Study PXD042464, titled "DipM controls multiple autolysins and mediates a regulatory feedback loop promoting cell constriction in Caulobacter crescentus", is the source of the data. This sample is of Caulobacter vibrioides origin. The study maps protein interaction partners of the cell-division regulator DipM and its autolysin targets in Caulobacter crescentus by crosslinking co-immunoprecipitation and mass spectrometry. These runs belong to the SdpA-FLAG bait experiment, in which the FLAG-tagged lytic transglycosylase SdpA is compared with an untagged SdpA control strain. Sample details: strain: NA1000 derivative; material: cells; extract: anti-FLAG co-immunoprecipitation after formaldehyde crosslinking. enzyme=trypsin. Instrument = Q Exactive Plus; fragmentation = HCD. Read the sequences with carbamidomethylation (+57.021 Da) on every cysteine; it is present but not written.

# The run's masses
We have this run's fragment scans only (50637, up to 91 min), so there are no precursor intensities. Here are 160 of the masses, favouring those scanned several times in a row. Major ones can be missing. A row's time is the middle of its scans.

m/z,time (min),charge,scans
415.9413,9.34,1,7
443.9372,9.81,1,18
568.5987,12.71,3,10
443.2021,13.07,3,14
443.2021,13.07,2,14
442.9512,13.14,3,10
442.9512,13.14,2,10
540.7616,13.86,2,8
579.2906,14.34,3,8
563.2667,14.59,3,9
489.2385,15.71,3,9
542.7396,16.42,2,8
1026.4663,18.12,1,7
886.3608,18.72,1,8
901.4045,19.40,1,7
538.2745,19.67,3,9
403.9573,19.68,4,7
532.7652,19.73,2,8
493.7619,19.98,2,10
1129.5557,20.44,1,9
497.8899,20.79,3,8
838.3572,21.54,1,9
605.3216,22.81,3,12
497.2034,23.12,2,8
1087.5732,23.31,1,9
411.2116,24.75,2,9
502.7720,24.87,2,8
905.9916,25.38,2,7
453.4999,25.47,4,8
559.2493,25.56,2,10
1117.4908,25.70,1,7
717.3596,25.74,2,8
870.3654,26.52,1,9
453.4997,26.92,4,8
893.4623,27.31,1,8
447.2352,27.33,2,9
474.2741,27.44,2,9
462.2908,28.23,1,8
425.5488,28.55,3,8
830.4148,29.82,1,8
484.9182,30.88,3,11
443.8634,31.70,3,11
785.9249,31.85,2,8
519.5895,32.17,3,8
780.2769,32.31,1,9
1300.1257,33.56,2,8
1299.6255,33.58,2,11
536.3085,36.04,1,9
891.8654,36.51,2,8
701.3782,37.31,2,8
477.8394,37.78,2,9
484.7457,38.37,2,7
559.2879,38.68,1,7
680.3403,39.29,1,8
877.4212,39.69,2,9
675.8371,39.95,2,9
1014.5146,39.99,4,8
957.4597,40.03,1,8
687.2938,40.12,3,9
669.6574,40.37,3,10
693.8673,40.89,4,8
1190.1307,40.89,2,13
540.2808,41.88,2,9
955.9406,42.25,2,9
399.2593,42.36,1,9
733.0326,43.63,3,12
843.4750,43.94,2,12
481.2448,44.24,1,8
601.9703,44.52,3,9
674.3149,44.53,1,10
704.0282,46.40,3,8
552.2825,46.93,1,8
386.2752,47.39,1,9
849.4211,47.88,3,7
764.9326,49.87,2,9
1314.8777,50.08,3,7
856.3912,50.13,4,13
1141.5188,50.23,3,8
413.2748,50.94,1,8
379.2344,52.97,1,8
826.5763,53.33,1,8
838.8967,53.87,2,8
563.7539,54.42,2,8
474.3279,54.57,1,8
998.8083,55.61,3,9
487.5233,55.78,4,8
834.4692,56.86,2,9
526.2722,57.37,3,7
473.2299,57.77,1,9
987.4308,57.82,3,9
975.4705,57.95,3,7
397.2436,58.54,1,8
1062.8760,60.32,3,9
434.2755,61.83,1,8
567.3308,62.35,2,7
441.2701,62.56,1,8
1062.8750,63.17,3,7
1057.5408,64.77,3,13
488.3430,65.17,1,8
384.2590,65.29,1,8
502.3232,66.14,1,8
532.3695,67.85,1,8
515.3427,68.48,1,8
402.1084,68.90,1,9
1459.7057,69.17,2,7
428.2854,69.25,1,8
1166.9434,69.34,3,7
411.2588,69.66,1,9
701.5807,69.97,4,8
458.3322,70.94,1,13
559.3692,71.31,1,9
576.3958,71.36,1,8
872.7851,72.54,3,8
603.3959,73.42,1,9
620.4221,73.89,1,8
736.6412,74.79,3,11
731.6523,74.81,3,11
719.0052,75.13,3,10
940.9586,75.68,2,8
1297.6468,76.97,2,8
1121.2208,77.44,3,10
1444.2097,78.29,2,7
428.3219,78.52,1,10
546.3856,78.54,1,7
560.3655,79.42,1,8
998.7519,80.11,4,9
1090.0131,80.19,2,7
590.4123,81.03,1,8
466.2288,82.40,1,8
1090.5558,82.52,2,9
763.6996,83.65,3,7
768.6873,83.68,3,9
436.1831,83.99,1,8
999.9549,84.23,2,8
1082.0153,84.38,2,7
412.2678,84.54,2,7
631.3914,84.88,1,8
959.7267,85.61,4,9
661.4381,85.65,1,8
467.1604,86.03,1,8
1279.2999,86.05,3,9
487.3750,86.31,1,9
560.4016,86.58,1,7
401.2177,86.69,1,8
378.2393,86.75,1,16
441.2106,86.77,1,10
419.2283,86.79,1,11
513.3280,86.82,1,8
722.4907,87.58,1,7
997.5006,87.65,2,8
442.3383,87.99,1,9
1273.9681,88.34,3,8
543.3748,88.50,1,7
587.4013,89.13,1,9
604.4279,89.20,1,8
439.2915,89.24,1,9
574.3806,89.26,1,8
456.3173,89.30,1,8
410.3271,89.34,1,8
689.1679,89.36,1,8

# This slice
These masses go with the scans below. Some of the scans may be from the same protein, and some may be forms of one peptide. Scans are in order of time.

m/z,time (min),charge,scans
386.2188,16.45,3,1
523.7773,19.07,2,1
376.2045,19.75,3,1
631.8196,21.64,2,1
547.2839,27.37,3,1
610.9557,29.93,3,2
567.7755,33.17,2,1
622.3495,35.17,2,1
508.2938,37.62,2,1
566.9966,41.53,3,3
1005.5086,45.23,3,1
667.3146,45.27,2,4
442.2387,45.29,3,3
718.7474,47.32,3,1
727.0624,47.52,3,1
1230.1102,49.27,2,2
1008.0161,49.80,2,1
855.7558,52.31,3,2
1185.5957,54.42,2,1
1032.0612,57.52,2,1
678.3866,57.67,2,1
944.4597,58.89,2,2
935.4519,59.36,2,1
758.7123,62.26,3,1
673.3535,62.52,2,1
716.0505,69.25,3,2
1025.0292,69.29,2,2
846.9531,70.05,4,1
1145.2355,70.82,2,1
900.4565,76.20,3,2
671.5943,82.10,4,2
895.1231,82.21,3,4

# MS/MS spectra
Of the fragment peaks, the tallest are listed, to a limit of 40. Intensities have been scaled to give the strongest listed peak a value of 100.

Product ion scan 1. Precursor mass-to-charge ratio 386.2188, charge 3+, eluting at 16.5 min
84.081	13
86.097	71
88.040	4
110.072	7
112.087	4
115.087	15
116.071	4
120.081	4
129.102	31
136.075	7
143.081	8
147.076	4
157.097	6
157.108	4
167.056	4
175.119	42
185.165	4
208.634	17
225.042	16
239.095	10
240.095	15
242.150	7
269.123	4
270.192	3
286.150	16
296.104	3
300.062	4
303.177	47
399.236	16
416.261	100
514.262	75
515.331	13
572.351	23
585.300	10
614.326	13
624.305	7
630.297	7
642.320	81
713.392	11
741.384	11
What each peak is: 175.119 is y1+ +R | 303.177 is y2+ +Q | 416.261 is y3+ +I | 208.634 is y3++ | 515.331 is y4+ +V | 572.351 is y5+ +G | 270.192 is b2+ +RL | 399.236 is b3+ +E | 514.262 is b4+ +D | 585.300 is b5+ +A | 642.320 is b6+ +G | 741.384 is b7+ +V | 157.108 is y1-H2O+ | 286.150 is y2-NH3+ | 624.305 is b6-H2O+ | 614.326 is a6+ | 713.392 is a7+ | 129.102 is internal GV-CO | 157.097 is internal GV | 242.150 is internal IQ | 86.097 is Imm-L/I | 88.040 is Imm-D | 112.087 is Imm-R-NH3
Suggested sequence: RLEDAGVIQR (0.99)
From: Lrp-family transcriptional regulator (CCNA_03281, A0A0H3CCW8)

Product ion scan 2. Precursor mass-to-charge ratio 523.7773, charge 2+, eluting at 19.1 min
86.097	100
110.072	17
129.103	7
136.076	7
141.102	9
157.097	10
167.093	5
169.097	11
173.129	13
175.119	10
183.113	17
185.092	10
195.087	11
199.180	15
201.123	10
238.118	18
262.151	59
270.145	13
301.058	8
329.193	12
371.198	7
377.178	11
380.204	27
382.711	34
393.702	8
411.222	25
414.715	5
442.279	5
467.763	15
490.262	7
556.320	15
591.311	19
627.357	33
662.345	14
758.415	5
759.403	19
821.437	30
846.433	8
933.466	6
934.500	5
What each peak is: -
Suggested sequence: no confident match

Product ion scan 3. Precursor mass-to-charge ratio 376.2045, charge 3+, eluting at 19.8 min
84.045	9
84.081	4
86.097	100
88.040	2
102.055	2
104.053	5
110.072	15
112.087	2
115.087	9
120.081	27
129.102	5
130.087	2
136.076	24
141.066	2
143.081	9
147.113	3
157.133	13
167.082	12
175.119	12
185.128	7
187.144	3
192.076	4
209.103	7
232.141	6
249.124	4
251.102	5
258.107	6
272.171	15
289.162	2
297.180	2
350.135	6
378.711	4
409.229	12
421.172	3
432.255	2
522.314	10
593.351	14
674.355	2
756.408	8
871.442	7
What each peak is: 175.119 is y1+ +R | 272.171 is y2+ +P | 409.229 is y3+ +H | 522.314 is y4+ +I | 593.351 is y5+ +A | 297.180 is y5++ | 756.408 is y6+ +Y | 378.711 is y6++ | 871.442 is y7+ +D | 185.128 is b2+ +IA | 157.133 is a2+ | 115.087 is internal AA-CO | 143.081 is internal AA | 258.107 is internal AAD | 350.135 is internal ADY | 421.172 is internal AADY | 86.097 is Imm-L/I | 88.040 is Imm-D | 110.072 is Imm-H | 112.087 is Imm-R-NH3 | 136.076 is Imm-Y
Suggested sequence: IAADYAIHPR (0.99)
From: dTDP-4-dehydrorhamnose reductase (CCNA_01198, A0A0H3C6R2)

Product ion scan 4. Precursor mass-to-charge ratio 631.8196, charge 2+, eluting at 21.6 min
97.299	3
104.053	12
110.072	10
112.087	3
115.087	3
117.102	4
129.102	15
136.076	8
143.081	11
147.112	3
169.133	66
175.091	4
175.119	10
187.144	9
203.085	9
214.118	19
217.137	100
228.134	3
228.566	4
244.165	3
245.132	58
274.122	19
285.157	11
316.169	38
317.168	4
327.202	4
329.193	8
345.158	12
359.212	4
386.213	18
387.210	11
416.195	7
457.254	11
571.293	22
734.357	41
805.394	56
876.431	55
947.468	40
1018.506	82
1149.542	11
What each peak is: 147.112 is y1+ +K | 1018.506 is y8+ | 1149.542 is y9+ +M | 245.132 is b2+ +LM | 129.102 is y1-H2O+ | 217.137 is a2+ | 104.053 is Imm-M | 110.072 is Imm-H | 136.076 is Imm-Y
Suggested sequence: LMYQAFPHQK (0.75)
From: Type I secretion protein CdzB, adaptor (cdzB, A0A0H3C5E3), if the peptide is right

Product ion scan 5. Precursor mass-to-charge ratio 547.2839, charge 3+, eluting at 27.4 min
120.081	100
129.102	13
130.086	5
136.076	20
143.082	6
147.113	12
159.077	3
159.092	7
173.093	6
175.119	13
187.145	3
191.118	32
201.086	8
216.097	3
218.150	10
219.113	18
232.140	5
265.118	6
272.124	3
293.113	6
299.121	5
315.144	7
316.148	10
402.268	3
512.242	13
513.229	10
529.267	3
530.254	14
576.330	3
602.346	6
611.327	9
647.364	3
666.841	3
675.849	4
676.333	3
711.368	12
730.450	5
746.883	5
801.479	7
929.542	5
What each peak is: 147.113 is y1+ +K | 218.150 is y2+ +A | 402.268 is y4+ +LA | 602.346 is y6+ +AE | 730.450 is y7+ +K | 801.479 is y8+ +A | 929.542 is y9+ +Q | 611.327 is y11++ +YE | 675.849 is y12++ +E | 711.368 is y13++ +A | 746.883 is y14++ +A | 219.113 is b2+ +FA | 676.333 is b12++ | 129.102 is y1-H2O+ | 130.086 is y1-NH3+ | 666.841 is y12-H2O++ | 191.118 is a2+ | 143.082 is internal AA | 173.093 is internal AE-CO | 201.086 is internal AE | 265.118 is internal EY-CO | 272.124 is internal AAE | 293.113 is internal EY | 120.081 is Imm-F | 136.076 is Imm-Y
Suggested sequence: FAAEYEQAKAELAAK (0.99)
From: Nitropropane dioxygenase/trans-enoyl-CoA reductase family protein (CCNA_02457, A0A0H3CC55)

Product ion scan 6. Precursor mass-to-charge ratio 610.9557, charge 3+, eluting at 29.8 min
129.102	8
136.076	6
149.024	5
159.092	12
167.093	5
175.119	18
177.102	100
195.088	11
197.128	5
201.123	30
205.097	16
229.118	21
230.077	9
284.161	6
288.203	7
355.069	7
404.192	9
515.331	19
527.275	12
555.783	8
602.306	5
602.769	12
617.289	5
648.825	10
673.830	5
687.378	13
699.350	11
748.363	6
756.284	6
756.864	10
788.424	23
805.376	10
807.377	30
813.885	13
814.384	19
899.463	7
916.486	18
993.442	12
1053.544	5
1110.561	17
What each peak is: 175.119 is y1+ +R | 288.203 is y2+ +I | 515.331 is y4+ +QV | 687.378 is y6+ +GD | 788.424 is y7+ +T | 916.486 is y8+ +Q | 1053.544 is y9+ +H | 527.275 is y9++ | 1110.561 is y10+ +G | 555.783 is y10++ | 648.825 is y11++ +W | 699.350 is y12++ +T | 756.864 is y13++ +D | 813.885 is y14++ +N | 205.097 is b2+ +GF | 899.463 is y8-NH3+ | 805.376 is y14-NH3++ | 177.102 is a2+ | 167.093 is internal GH-CO | 195.088 is internal GH | 230.077 is internal ND | 159.092 is Imm-W | 814.384 is y14++ isotope
Suggested sequence: GFNDTWGHQTGDQVIR (0.99)
From: diguanylate cyclase (dgcB, A0A0H3CAN8)

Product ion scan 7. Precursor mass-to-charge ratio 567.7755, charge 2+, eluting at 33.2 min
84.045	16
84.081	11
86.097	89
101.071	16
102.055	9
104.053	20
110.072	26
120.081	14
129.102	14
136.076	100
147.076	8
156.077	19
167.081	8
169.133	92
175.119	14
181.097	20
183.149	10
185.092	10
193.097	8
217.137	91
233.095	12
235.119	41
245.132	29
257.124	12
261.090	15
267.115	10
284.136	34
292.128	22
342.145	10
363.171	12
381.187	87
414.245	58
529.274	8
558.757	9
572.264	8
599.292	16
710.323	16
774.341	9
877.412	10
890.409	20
What each peak is: 147.076 is y1+ +Q | 284.136 is y2+ +H | 381.187 is y3+ +P | 599.292 is y5+ +AF | 890.409 is y7+ +YQ | 245.132 is b2+ +LM | 710.323 is y6-NH3+ | 217.137 is a2+ | 235.119 is internal PH | 292.128 is internal YQ | 84.045 is Imm-Q-NH3 | 86.097 is Imm-L/I | 101.071 is Imm-Q | 104.053 is Imm-M | 110.072 is Imm-H | 120.081 is Imm-F | 136.076 is Imm-Y
Suggested sequence: LMYQAFPHQ (0.98)
From: Type I secretion protein CdzB, adaptor (cdzB, A0A0H3C5E3)

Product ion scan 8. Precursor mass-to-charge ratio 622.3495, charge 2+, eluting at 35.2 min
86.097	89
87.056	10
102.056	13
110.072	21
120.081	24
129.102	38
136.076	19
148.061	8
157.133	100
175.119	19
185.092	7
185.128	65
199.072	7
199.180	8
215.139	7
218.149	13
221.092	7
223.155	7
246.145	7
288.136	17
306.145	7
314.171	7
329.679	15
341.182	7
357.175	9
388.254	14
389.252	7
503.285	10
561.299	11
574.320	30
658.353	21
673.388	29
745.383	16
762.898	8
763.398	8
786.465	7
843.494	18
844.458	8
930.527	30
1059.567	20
What each peak is: 218.149 is y2+ +AK | 388.254 is y4+ +AV | 503.285 is y5+ +D | 574.320 is y6+ +A | 673.388 is y7+ +V | 786.465 is y8+ +L | 843.494 is y9+ +G | 930.527 is y10+ +S | 1059.567 is y11+ +E | 185.128 is b2+ +AL | 314.171 is b3+ +E | 129.102 is y1-H2O+ | 157.133 is a2+ | 357.175 is internal VADA | 86.097 is Imm-L/I | 102.056 is Imm-E
Suggested sequence: ALESGLVADAVAK (0.99)
From: Methylmalonyl-CoA mutase beta subunit (CCNA_02458, A0A0H3C946)
Further peaks fit a co-eluting peptide: NGDASEIKGELKPSTLVSPGDTIR, charge 4, m/z 621.83; its peaks: 175.119 is y1+ | 389.252 is y3+ | 561.299 is y5+ | 658.353 is y6+ | 745.383 is y7+ | 844.458 is y8+

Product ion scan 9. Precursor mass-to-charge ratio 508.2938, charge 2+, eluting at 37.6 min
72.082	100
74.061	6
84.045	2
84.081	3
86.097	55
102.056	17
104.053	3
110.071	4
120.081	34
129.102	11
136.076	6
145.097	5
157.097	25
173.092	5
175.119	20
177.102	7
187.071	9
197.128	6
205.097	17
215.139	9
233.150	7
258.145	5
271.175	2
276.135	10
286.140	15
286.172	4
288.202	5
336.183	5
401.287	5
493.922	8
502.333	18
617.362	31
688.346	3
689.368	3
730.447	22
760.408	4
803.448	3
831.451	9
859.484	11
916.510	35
What each peak is: 175.119 is y1+ +R | 288.202 is y2+ +I | 401.287 is y3+ +L | 502.333 is y4+ +T | 617.362 is y5+ +D | 730.447 is y6+ +I | 859.484 is y7+ +E | 916.510 is y8+ +G | 157.097 is b2+ +VG | 286.140 is b3+ +E | 271.175 is y2-NH3+ | 129.102 is a2+ | 258.145 is a3+ | 187.071 is internal GE | 197.128 is internal TL-H2O | 215.139 is internal TL | 72.082 is Imm-V | 74.061 is Imm-T | 84.045 is Imm-E-H2O | 86.097 is Imm-L/I | 102.056 is Imm-E
Suggested sequence: VGEIDTLIR (0.99)
From: Methyl-accepting chemotaxis protein (CCNA_01727, A0A0H3C7A0)

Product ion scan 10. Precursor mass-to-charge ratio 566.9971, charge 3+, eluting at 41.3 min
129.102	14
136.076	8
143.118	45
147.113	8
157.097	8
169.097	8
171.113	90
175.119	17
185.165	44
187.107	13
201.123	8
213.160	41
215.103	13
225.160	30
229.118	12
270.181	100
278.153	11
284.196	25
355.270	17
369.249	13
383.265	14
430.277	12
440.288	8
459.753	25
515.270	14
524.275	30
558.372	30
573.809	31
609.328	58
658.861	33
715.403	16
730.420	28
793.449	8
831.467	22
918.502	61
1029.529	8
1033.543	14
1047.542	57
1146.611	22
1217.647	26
What each peak is: 175.119 is y1+ +R | 430.277 is y4+ +AAL | 558.372 is y5+ +K | 730.420 is y7+ +GD | 831.467 is y8+ +T | 918.502 is y9+ +S | 459.753 is y9++ | 1047.542 is y10+ +E | 524.275 is y10++ | 1146.611 is y11+ +V | 573.809 is y11++ | 1217.647 is y12+ +A | 609.328 is y12++ | 658.861 is y13++ +V | 715.403 is y14++ +L | 793.449 is y16++ +GV | 171.113 is b2+ +IG | 270.181 is b3+ +V | 383.265 is b4+ +L | 1029.529 is y10-H2O+ | 515.270 is y10-H2O++ | 143.118 is a2+ | 355.270 is a4+ | 129.102 is internal GV-CO | 157.097 is internal GV | 185.165 is internal VL-CO | 201.123 is internal VE-CO | 213.160 is internal VL | 229.118 is internal VE | 284.196 is internal LVA | 369.249 is internal GVLV
Suggested sequence: IGVLVAVESTGDKAALR (0.99)
From: Elongation factor Ts (tsf, B8GWS2)

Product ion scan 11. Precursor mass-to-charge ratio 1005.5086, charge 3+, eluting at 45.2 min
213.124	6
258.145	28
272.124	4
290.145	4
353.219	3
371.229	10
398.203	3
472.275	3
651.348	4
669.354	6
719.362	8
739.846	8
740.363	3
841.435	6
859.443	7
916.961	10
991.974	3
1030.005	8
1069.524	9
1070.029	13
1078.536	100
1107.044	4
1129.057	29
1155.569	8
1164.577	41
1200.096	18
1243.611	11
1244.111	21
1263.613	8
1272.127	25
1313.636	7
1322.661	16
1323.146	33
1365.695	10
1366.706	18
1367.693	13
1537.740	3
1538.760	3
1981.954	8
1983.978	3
What each peak is: 290.145 is y2+ +DR | 739.846 is y12++ | 916.961 is y16++ | 1030.005 is y18++ +PE | 1078.536 is y19++ +P | 1129.057 is y20++ +T | 1164.577 is y21++ +A | 1200.096 is y22++ +A | 1243.611 is y23++ +S | 1272.127 is y24++ +G | 258.145 is b3+ +SAV | 371.229 is b4+ +L | 472.275 is b5+ +T | 859.443 is b10+ | 1069.524 is y19-H2O++ | 1070.029 is y19-NH3++ | 1155.569 is y21-H2O++ | 1263.613 is y24-NH3++ | 1313.636 is y25-H2O++ | 353.219 is b4-H2O+ | 669.354 is b8-H2O+ | 841.435 is b10-H2O+ | 1244.111 is y23++ isotope
Suggested sequence: SAVLTGSAATPPEGAILPETYEVQRGEDR (0.90)
From: Endolytic murein transglycosylase (mltG, A0A0H3C7B6)

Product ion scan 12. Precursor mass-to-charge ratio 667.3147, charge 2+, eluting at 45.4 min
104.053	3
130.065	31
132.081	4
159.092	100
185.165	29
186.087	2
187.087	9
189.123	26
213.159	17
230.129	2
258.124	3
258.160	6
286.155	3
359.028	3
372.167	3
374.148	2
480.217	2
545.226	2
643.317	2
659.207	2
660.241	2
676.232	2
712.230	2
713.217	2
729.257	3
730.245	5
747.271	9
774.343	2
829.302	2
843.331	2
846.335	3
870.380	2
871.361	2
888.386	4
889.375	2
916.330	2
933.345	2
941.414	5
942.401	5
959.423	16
What each peak is: -
Suggested sequence: not identified

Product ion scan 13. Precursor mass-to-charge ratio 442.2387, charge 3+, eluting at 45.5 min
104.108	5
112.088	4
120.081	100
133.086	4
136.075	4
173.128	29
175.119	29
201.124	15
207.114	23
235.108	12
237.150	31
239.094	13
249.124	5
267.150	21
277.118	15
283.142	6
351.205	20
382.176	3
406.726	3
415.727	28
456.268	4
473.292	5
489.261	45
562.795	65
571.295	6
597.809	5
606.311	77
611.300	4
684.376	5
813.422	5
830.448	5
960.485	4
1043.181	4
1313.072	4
What each peak is: -
Suggested sequence: unidentified

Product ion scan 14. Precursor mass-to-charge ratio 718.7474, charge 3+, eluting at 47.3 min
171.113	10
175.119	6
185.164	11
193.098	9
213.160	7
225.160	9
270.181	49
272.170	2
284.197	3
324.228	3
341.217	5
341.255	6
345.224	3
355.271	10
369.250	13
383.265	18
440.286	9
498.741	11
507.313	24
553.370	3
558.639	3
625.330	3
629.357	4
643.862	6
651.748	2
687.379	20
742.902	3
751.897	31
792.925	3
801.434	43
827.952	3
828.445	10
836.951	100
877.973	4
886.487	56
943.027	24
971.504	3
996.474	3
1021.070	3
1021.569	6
Against scan 10, this peptide measures about 455.25 Da heavier. Shared peaks include that scan's b2+, b3+, b4+ and y1+. Shifted by that mass, divided by the ion's charge: that scan's y9++ to 687.379 (y13++ here), y10++ to 751.897 (y14++ here), y11++ to 801.434 (y15++ here), y12++ to 836.951 (y16++ here), y13++ to 886.487 (y17++ here).
What each peak is: 175.119 is y1+ +R | 345.224 is y3+ +LG | 507.313 is y9++ | 643.862 is y12++ +TGD | 687.379 is y13++ +S | 751.897 is y14++ +E | 801.434 is y15++ +V | 836.951 is y16++ +A | 886.487 is y17++ +V | 943.027 is y18++ +L | 1021.070 is y20++ +GV | 171.113 is b2+ +IG | 270.181 is b3+ +V | 383.265 is b4+ +L | 553.370 is b6+ +VA | 792.925 is y15-NH3++ | 827.952 is y16-H2O++ | 828.445 is y16-NH3++ | 877.973 is y17-NH3++ | 355.271 is a4+ | 185.164 is internal VL-CO | 213.160 is internal VL | 284.197 is internal LVA | 369.250 is internal GVLV | 1021.569 is y20++ isotope
Suggested sequence: IGVLVAVESTGDKAALRELGR (0.99)
From: Elongation factor Ts (tsf, B8GWS2)

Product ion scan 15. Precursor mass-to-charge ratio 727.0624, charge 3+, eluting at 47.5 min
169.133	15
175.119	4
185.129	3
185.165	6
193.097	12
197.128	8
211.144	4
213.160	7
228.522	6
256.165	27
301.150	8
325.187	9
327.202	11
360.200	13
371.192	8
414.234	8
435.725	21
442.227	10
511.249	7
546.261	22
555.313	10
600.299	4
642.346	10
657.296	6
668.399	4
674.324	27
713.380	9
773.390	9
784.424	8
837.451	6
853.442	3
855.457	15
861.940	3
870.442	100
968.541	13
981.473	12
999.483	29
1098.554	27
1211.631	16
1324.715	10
What each peak is: 175.119 is y1+ +R | 360.200 is y4+ +GGA | 546.261 is y6+ +GE | 674.324 is y7+ +Q | 773.390 is y8+ +V | 870.442 is y9+ +P | 435.725 is y9++ | 999.483 is y10+ +E | 1098.554 is y11+ +V | 1211.631 is y12+ +I | 1324.715 is y13+ +I | 256.165 is b3+ +AAI | 327.202 is b4+ +A | 414.234 is b5+ +S | 713.380 is b8+ +PTT | 784.424 is b9+ +A | 855.457 is b10+ +A | 968.541 is b11+ +I | 657.296 is y7-NH3+ | 981.473 is y10-H2O+ | 837.451 is b10-H2O+ | 169.133 is internal PV-CO | 185.129 is internal AI | 185.165 is internal IV-CO | 197.128 is internal PV | 213.160 is internal IV | 325.187 is internal PVQ | 371.192 is internal PTTA | 442.227 is internal PTTAA | 511.249 is internal PVQGE | 555.313 is internal PTTAAI
Suggested sequence: AAIASPTTAAIIVEPVQGEGGAR (0.99)
From: Acetylornithine aminotransferase 2 (argD2, Q9A652)

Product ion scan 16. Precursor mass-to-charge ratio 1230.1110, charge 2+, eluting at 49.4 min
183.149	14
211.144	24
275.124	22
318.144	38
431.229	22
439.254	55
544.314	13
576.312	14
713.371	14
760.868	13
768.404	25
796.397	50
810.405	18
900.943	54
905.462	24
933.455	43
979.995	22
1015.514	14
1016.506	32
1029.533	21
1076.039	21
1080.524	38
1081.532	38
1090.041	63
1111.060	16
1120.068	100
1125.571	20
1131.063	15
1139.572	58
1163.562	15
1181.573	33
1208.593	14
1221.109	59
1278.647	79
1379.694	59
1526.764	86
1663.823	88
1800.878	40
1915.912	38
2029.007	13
What each peak is: -
Suggested sequence: no reliable match

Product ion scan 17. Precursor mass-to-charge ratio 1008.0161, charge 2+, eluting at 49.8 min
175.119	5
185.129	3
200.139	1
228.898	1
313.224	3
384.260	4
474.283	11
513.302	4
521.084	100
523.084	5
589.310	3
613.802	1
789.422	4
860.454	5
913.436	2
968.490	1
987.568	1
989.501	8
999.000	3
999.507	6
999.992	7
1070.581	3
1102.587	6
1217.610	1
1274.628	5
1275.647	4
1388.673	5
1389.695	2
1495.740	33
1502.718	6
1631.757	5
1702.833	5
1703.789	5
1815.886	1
What each peak is: 175.119 is y1+ +R | 474.283 is y3+ +WL | 589.310 is y4+ +D | 789.422 is y6+ +SI | 860.454 is y7+ +A | 989.501 is y8+ +E | 1102.587 is y9+ +I | 1217.610 is y10+ +D | 1274.628 is y11+ +G | 1388.673 is y12+ +N | 1502.718 is y13+ +N | 1631.757 is y14+ +E | 1815.886 is y16+ +LA | 200.139 is b2+ +KA | 313.224 is b3+ +L | 384.260 is b4+ +A | 513.302 is b5+ +E | 913.436 is b9+ | 613.802 is b12++ +IEA | 999.000 is p-H2O++ | 999.507 is p-NH3++
Suggested sequence: KALAENNGDIEASIDWLR (0.99)
From: Elongation factor Ts (tsf, B8GWS2)

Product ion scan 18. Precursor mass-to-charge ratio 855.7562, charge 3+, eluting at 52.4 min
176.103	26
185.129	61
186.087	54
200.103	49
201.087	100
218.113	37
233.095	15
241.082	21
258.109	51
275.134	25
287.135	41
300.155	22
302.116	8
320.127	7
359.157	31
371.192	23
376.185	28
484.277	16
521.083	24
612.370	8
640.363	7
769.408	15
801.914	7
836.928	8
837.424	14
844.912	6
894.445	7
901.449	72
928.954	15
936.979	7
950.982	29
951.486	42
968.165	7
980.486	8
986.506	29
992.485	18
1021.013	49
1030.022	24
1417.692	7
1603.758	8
What each peak is: 218.113 is y2+ +QA | 275.134 is y3+ +G | 376.185 is y4+ +T | 185.129 is b2+ +LA | 484.277 is b5+ +LGE | 640.363 is b7+ +GV | 769.408 is b8+ +E | 836.928 is b16++ | 901.449 is b17++ +E | 950.982 is b18++ +V | 986.506 is b19++ +A | 1030.022 is b20++ +S | 200.103 is y2-H2O+ | 201.087 is y2-NH3+ | 258.109 is y3-NH3+ | 359.157 is y4-NH3+ | 1021.013 is b20-H2O++ | 612.370 is a7+ | 186.087 is internal GQ | 233.095 is internal MT | 287.135 is internal TGQ | 300.155 is internal LGE | 302.116 is internal SMT-H2O | 320.127 is internal SMT | 371.192 is internal ALGE | 837.424 is b16++ isotope | 951.486 is b18++ isotope
Suggested sequence: LALGEGVEKKQDDFAAEVASMTGQA (0.99)
From: Elongation factor Ts (tsf, B8GWS2)

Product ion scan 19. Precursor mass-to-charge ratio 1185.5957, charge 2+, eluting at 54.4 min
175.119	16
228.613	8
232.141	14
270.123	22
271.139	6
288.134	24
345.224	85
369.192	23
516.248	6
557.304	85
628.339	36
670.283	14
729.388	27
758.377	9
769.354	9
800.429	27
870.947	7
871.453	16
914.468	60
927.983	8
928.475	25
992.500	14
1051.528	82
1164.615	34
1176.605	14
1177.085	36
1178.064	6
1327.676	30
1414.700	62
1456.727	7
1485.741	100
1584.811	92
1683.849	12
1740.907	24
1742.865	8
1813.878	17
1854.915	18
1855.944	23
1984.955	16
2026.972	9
What each peak is: 175.119 is y1+ +R | 232.141 is y2+ +G | 345.224 is y3+ +L | 557.304 is y5+ +PD | 628.339 is y6+ +A | 729.388 is y7+ +T | 800.429 is y8+ +A | 914.468 is y9+ +N | 1051.528 is y10+ +H | 1164.615 is y11+ +I | 1327.676 is y12+ +Y | 1414.700 is y13+ +S | 1485.741 is y14+ +A | 1584.811 is y15+ +V | 1740.907 is y17+ +GV | 870.947 is y17++ | 927.983 is y18++ +N | 992.500 is y19++ +E | 288.134 is b2+ +WT | 516.248 is b4+ +VE | 1456.727 is b13+ | 1742.865 is b16+ +NAT | 1813.878 is b17+ +A | 270.123 is b2-H2O+ | 369.192 is b3-H2O+ | 670.283 is b6-NH3+ | 769.354 is b7-NH3+ | 1176.605 is p-H2O++ | 1177.085 is p-NH3++ | 271.139 is internal NGV
Suggested sequence: WTVENGVVASYIHNATAPDLGR (0.99)
From: Elongation factor Ts (tsf, B8GWS2)

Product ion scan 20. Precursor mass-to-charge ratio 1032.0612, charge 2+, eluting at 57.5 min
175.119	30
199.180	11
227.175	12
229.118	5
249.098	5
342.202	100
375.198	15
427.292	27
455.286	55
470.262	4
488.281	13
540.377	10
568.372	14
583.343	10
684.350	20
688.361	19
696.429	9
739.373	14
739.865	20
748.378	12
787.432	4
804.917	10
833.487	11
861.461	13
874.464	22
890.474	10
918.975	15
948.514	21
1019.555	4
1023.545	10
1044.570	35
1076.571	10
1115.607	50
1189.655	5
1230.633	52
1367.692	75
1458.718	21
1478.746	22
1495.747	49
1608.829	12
What each peak is: 175.119 is y1+ +R | 375.198 is y3+ +AE | 488.281 is y4+ +I | 688.361 is y6+ +AE | 787.432 is y7+ +V | 874.464 is y8+ +S | 1044.570 is y10+ +GL | 1115.607 is y11+ +A | 1230.633 is y12+ +D | 1367.692 is y13+ +H | 684.350 is y13++ | 1495.747 is y14+ +Q | 748.378 is y14++ | 1608.829 is y15+ +I | 804.917 is y15++ | 861.461 is y16++ +L | 918.975 is y17++ +D | 227.175 is b2+ +IL | 342.202 is b3+ +D | 455.286 is b4+ +L | 568.372 is b5+ +I | 696.429 is b6+ +Q | 833.487 is b7+ +H | 948.514 is b8+ +D | 1019.555 is b9+ +A | 1076.571 is b10+ +G | 1189.655 is b11+ +L | 739.373 is y14-H2O++ | 739.865 is y14-NH3++ | 199.180 is a2+ | 427.292 is a4+ | 540.377 is a5+ | 1023.545 is p-NH3++ | 229.118 is internal LD | 470.262 is internal DLIQ
Suggested sequence: ILDLIQHDAGLSVAEIAER (0.99)
From: Lrp-family transcriptional regulator (CCNA_03281, A0A0H3CCW8)

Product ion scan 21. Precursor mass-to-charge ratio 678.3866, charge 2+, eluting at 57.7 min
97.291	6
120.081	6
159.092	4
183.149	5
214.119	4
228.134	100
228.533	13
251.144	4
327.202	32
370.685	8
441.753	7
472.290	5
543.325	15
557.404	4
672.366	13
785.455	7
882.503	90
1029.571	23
What each peak is: 472.290 is y4+ | 543.325 is y5+ +A | 672.366 is y6+ +E | 785.455 is y7+ +I | 882.503 is y8+ +P | 441.753 is y8++ | 1029.571 is y9+ +F | 228.134 is b2+ +LN | 327.202 is b3+ +V | 214.119 is internal NV | 120.081 is Imm-F
Suggested sequence: LNVFPIEAPSLR (0.99)
From: DNA-binding transcriptional regulator NtrC (tacA, A0A0H3CC96)

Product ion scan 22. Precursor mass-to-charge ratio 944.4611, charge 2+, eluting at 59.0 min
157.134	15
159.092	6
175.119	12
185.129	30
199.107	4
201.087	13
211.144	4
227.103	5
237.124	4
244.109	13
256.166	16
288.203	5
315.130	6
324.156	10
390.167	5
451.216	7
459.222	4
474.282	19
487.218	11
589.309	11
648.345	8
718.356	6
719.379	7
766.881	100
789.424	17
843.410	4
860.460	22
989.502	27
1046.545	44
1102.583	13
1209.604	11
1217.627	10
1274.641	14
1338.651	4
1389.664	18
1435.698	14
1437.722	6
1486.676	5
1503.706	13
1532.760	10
Compared with scan 17, this peptide measures about 127.11 Da lighter. The peaks in common include scan 17's y3+, y4+, y6+, y7+, y8+, y9+, y10+ and y11+.
What each peak is: 175.119 is y1+ +R | 288.203 is y2+ +L | 474.282 is y3+ +W | 589.309 is y4+ +D | 789.424 is y6+ +SI | 860.460 is y7+ +A | 989.502 is y8+ +E | 1102.583 is y9+ +I | 1217.627 is y10+ +D | 1274.641 is y11+ +G | 1389.664 is y12+ +N[+0.9840] | 1503.706 is y13+ +N | 185.129 is b2+ +AL | 256.166 is b3+ +A | 1486.676 is y13-NH3+ | 157.134 is a2+ | 201.087 is internal AE | 315.130 is internal AEN | 159.092 is Imm-W
Suggested sequence: ALAENN[+0.9840]GDIEASIDWLR (0.99)
From: Elongation factor Ts (tsf, B8GWS2)

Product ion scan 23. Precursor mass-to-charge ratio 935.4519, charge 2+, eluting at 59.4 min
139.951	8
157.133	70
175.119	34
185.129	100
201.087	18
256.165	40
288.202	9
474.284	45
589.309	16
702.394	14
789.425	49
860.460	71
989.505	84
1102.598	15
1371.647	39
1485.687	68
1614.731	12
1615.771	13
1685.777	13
Against scan 22, the neutral mass is about 18.02 Da lighter. Shared peaks include that scan's y1+, y2+, y3+, y4+, y6+, y7+, y8+ and y9+. Shifted by that mass: scan 22's y12+ to 1371.647, y13+ to 1485.687.
What each peak is: 175.119 is y1+ +R | 288.202 is y2+ +L | 474.284 is y3+ +W | 589.309 is y4+ +D | 702.394 is y5+ +I | 789.425 is y6+ +S | 860.460 is y7+ +A | 989.505 is y8+ +E | 1102.598 is y9+ +I | 1371.647 is y12+ +N[-17.0265]GD | 1485.687 is y13+ +N | 1614.731 is y14+ +E | 1685.777 is y15+ +A | 185.129 is b2+ +AL | 256.165 is b3+ +A | 157.133 is a2+ | 201.087 is internal AE
Suggested sequence: ALAENN[-17.0265]GDIEASIDWLR (0.65)
From: Elongation factor Ts (tsf, B8GWS2), if the peptide is right

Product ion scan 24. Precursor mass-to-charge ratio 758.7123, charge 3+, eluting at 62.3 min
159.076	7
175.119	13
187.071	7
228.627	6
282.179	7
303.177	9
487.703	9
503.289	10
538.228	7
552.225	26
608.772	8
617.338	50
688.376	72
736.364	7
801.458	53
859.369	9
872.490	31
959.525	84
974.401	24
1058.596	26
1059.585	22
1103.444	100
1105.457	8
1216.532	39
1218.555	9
What each peak is: 175.119 is y1+ +R | 303.177 is y2+ +Q | 503.289 is y4+ +SL | 617.338 is y5+ +N | 688.376 is y6+ +A | 801.458 is y7+ +L | 872.490 is y8+ +A | 959.525 is y9+ +S | 1058.596 is y10+ +V | 187.071 is b2+ +DA | 859.369 is b7+ | 974.401 is b8+ +D | 487.703 is b8++ | 1103.444 is b9+ +E | 552.225 is b9++ | 1216.532 is b10+ +I | 608.772 is b10++ | 159.076 is a2+
Suggested sequence: DAMRQEQDEIVSALANSLQR (0.99)
From: Methyl-accepting chemotaxis protein (CCNA_01727, A0A0H3C7A0)

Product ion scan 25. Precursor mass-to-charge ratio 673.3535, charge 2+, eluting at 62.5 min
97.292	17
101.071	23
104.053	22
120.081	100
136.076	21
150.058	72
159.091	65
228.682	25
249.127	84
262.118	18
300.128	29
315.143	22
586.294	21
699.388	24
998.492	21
What each peak is: 150.058 is y1+ +M | 249.127 is y2+ +V | 586.294 is b5+ | 699.388 is b6+ +L | 998.492 is b9+ +GNQ | 300.128 is internal GNQ | 315.143 is internal WQ | 101.071 is Imm-Q | 104.053 is Imm-M | 159.091 is Imm-W
Suggested sequence: TAWQVLGNQVVM (0.90)
From: Alkaline phosphatase (CCNA_00487, A0A0H3C5Z5)

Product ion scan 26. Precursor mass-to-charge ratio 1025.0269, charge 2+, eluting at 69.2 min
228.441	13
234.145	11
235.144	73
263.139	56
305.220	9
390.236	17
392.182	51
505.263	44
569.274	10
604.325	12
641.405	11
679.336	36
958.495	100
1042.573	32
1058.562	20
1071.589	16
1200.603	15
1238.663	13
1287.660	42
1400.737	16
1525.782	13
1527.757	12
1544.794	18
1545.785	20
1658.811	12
What each peak is: 234.145 is y2+ +SK | 390.236 is y4+ +GV | 604.325 is y6+ +VD | 958.495 is y9+ +PAW | 1071.589 is y10+ +L | 1200.603 is y11+ +E | 1287.660 is y12+ +S | 1400.737 is y13+ +I | 263.139 is b2+ +YV | 392.182 is b3+ +E | 505.263 is b4+ +L | 1544.794 is b14+ | 1527.757 is y15-NH3+ | 235.144 is a2+ | 569.274 is internal PAWVD | 1545.785 is b14+ isotope
Suggested sequence: YVELGSISELPAWVDGVSK (0.99)
From: HAD superfamily hydrolase (CCNA_02908, A0A0H3CAA1)

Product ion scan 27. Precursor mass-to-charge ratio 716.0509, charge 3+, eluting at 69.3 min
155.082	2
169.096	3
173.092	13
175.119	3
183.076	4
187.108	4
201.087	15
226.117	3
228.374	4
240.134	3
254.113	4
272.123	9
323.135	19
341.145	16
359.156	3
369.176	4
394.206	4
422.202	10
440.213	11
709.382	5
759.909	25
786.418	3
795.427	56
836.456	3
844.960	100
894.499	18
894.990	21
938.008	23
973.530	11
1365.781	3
What each peak is: 175.119 is y1+ +R | 709.382 is y12++ | 759.909 is y13++ +T | 795.427 is y14++ +A | 844.960 is y15++ +V | 894.499 is y16++ +V | 938.008 is y17++ +S | 973.530 is y18++ +A | 201.087 is b2+ +EA | 272.123 is b3+ +A | 359.156 is b4+ +S | 786.418 is y14-H2O++ | 836.456 is y15-NH3++ | 183.076 is b2-H2O+ | 254.113 is b3-H2O+ | 341.145 is b4-H2O+ | 440.213 is b5-H2O+ | 173.092 is a2+ | 169.096 is internal SV-H2O | 187.108 is internal SV
Suggested sequence: EAASVVATTLEEIRVEVSSR (0.90)
From: diguanylate cyclase (dgcB, A0A0H3CAN8)

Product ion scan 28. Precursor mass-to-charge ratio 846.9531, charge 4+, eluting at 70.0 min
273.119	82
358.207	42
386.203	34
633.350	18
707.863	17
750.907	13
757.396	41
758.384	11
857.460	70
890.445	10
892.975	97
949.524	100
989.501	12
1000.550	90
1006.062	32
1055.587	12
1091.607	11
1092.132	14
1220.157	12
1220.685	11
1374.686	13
What each peak is: 757.396 is y6+ | 707.863 is y12++ | 857.460 is y15++ +SIV | 892.975 is y16++ +A | 949.524 is y17++ +L | 633.350 is y17+++ | 1006.062 is y18++ +I | 1055.587 is y19++ +V | 1220.157 is y22++ +EEA | 273.119 is b3+ +ASN | 386.203 is b4+ +L | 1374.686 is b13+ | 358.207 is a4+
Suggested sequence: ASNLPFSTKEEAVILASIVEKETGLAEERPR (0.90)
From: Endolytic murein transglycosylase (mltG, A0A0H3C7B6)

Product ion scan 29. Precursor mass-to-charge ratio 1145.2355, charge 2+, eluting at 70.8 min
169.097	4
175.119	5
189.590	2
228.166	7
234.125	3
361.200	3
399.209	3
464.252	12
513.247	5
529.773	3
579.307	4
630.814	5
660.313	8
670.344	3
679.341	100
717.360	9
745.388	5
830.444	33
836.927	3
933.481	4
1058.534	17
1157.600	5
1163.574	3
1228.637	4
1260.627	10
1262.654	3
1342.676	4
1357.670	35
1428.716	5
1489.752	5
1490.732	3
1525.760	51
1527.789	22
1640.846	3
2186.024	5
What each peak is: -
Suggested sequence: unassigned

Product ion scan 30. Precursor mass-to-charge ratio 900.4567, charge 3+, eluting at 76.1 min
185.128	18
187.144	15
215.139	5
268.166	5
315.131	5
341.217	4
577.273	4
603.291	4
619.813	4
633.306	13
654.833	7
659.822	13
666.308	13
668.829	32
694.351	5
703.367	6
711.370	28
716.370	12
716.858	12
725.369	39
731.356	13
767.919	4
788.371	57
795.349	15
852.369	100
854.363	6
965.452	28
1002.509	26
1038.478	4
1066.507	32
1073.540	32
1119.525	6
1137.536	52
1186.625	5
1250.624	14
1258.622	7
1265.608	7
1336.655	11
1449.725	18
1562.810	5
What each peak is: 666.308 is y5+ | 795.349 is y6+ +E | 852.369 is y7+ +G | 965.452 is y8+ +I | 1066.507 is y9+ +T | 1137.536 is y10+ +A | 1250.624 is y11+ +I | 185.128 is b2+ +LA | 1336.655 is b13+ | 668.829 is b13++ | 1449.725 is b14+ +L | 725.369 is b14++ | 1562.810 is b15+ +I | 788.371 is y7-CH4SO+ | 1002.509 is y9-CH4SO+ | 1073.540 is y10-CH4SO+ | 1119.525 is y10-H2O+ | 1186.625 is y11-CH4SO+ | 603.291 is b12-NH3++ | 659.822 is b13-H2O++ | 716.370 is b14-H2O++ | 716.858 is b14-NH3++ | 187.144 is internal LT-CO | 215.139 is internal LT | 315.131 is internal AGGE | 341.217 is internal NLI
Suggested sequence: LAGGETVQDHLTNLIATIGENMM[+15.9949]VR (0.50) or LAGGETVQDHLTNLIATIGENM[+15.9949]MVR (0.40)
From: Elongation factor Ts (tsf, B8GWS2)

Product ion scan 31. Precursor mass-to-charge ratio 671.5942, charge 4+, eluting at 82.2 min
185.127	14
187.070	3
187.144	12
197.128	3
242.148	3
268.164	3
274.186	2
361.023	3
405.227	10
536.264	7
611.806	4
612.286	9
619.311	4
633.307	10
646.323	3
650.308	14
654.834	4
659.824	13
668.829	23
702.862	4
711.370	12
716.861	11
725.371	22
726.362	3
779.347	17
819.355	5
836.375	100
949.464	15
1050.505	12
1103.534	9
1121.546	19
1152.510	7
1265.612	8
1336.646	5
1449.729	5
What each peak is: 274.186 is y2+ +VR | 405.227 is y3+ +M | 536.264 is y4+ +M | 650.308 is y5+ +N | 779.347 is y6+ +E | 836.375 is y7+ +G | 949.464 is y8+ +I | 1050.505 is y9+ +T | 185.127 is b2+ +LA | 242.148 is b3+ +G | 1121.546 is b11+ | 611.806 is b12++ +T | 1336.646 is b13+ +N | 668.829 is b13++ | 1449.729 is b14+ +L | 725.371 is b14++ | 819.355 is y7-NH3+ | 1103.534 is b11-H2O+ | 659.824 is b13-H2O++ | 716.861 is b14-NH3++ | 187.070 is internal GE
Suggested sequence: LAGGETVQDHLTNLIATIGENMMVR (0.99)
From: Elongation factor Ts (tsf, B8GWS2)

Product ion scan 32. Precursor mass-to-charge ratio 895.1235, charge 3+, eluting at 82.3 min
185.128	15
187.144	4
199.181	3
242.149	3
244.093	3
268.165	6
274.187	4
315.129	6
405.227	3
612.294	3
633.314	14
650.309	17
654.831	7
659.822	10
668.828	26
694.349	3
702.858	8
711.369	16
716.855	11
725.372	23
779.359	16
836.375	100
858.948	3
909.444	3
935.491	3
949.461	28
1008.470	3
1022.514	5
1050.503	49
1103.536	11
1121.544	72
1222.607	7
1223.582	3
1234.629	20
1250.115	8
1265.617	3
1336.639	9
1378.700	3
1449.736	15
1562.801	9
The same neutral mass as scan 31, in a different charge state and at about the same time. Recurring here: scan 31's b14++, y2+, y3+, y5+, y6+, y7+, y8+ and y9+.
What each peak is: 274.187 is y2+ +VR | 405.227 is y3+ +M | 650.309 is y5+ +NM | 779.359 is y6+ +E | 836.375 is y7+ +G | 949.461 is y8+ +I | 1050.503 is y9+ +T | 1234.629 is y11+ +IA | 1250.115 is y23++ | 185.128 is b2+ +LA | 242.149 is b3+ +G | 1008.470 is b10+ | 1121.544 is b11+ +L | 1222.607 is b12+ +T | 1336.639 is b13+ +N | 668.828 is b13++ | 1449.736 is b14+ +L | 725.372 is b14++ | 1562.801 is b15+ +I | 1103.536 is b11-H2O+ | 659.822 is b13-H2O++ | 716.855 is b14-NH3++ | 858.948 is b17-H2O++ | 244.093 is internal QD | 315.129 is internal AGGE
Suggested sequence: LAGGETVQDHLTNLIATIGENMMVR (0.99)
From: Elongation factor Ts (tsf, B8GWS2)

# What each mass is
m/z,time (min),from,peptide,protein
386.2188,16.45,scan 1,RLEDAGVIQR,Lrp-family transcriptional regulator (A0A0H3CCW8)
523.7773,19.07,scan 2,unknown,-
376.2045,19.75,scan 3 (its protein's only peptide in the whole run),IAADYAIHPR,dTDP-4-dehydrorhamnose reductase (A0A0H3C6R2) (rests on one peptide)
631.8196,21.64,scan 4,LMYQAFPHQK (uncertain),"cdzB, if the peptide is right"
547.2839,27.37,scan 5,FAAEYEQAKAELAAK,Nitropropane dioxygenase/trans-enoyl-CoA reductase family protein (A0A0H3CC55)
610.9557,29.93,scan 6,GFNDTWGHQTGDQVIR,dgcB
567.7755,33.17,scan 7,LMYQAFPHQ,cdzB
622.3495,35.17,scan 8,ALESGLVADAVAK,Methylmalonyl-CoA mutase beta subunit (A0A0H3C946)
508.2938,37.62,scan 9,VGEIDTLIR,Methyl-accepting chemotaxis protein (A0A0H3C7A0)
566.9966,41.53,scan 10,IGVLVAVESTGDKAALR,tsf
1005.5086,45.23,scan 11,SAVLTGSAATPPEGAILPETYEVQRGEDR,mltG
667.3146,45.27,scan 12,unknown,-
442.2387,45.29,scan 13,unknown,-
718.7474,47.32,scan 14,IGVLVAVESTGDKAALRELGR,tsf
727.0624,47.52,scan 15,AAIASPTTAAIIVEPVQGEGGAR,argD2
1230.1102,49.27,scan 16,unknown,-
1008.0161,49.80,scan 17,KALAENNGDIEASIDWLR,tsf
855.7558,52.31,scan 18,LALGEGVEKKQDDFAAEVASMTGQA,tsf
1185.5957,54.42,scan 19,WTVENGVVASYIHNATAPDLGR,tsf
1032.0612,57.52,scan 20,ILDLIQHDAGLSVAEIAER,Lrp-family transcriptional regulator (A0A0H3CCW8)
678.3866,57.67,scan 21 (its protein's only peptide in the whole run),LNVFPIEAPSLR,tacA (rests on one peptide)
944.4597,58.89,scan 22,ALAENN[+0.9840]GDIEASIDWLR,tsf
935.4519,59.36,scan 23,ALAENN[-17.0265]GDIEASIDWLR (uncertain),"tsf, if the peptide is right"
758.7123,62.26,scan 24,DAMRQEQDEIVSALANSLQR,Methyl-accepting chemotaxis protein (A0A0H3C7A0)
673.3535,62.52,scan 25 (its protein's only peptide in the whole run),TAWQVLGNQVVM,Alkaline phosphatase (A0A0H3C5Z5) (rests on one peptide)
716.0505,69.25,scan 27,EAASVVATTLEEIRVEVSSR,dgcB
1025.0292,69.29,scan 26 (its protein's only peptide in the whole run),YVELGSISELPAWVDGVSK,HAD superfamily hydrolase (A0A0H3CAA1) (rests on one peptide)
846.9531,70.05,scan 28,ASNLPFSTKEEAVILASIVEKETGLAEERPR,mltG
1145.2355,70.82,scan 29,unknown,-
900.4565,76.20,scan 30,LAGGETVQDHLTNLIATIGENMM[+15.9949]VR (site uncertain),tsf
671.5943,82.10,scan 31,LAGGETVQDHLTNLIATIGENMMVR,tsf
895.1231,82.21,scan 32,LAGGETVQDHLTNLIATIGENMMVR,tsf

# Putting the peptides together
- Scans 1 and 20: 2 peptides of Lrp-family transcriptional regulator (CCNA_03281, A0A0H3CCW8). These scans cover residues 12-30 and 44-53 of its 165 residues.
- Scans 6 and 27: 2 peptides of diguanylate cyclase (dgcB, A0A0H3CAN8). These scans cover residues 224-239 and 270-289 of its 353 residues.
- Scans 9 and 24: 2 peptides of Methyl-accepting chemotaxis protein (CCNA_01727, A0A0H3C7A0). These scans cover residues 147-166 and 384-392 of its 501 residues.
- Scans 10, 14, 17, 18, 19, 22, 30, 31 and 32: 7 peptides of Elongation factor Ts (tsf, B8GWS2). These scans cover residues 25-42, 119-143, 148-190 and 288-312 of its 312 residues. Scan 23 may belong here too.
- Scans 11 and 28: 2 peptides of Endolytic murein transglycosylase (mltG, A0A0H3C7B6). These scans cover residues 157-185 and 208-238 of its 366 residues.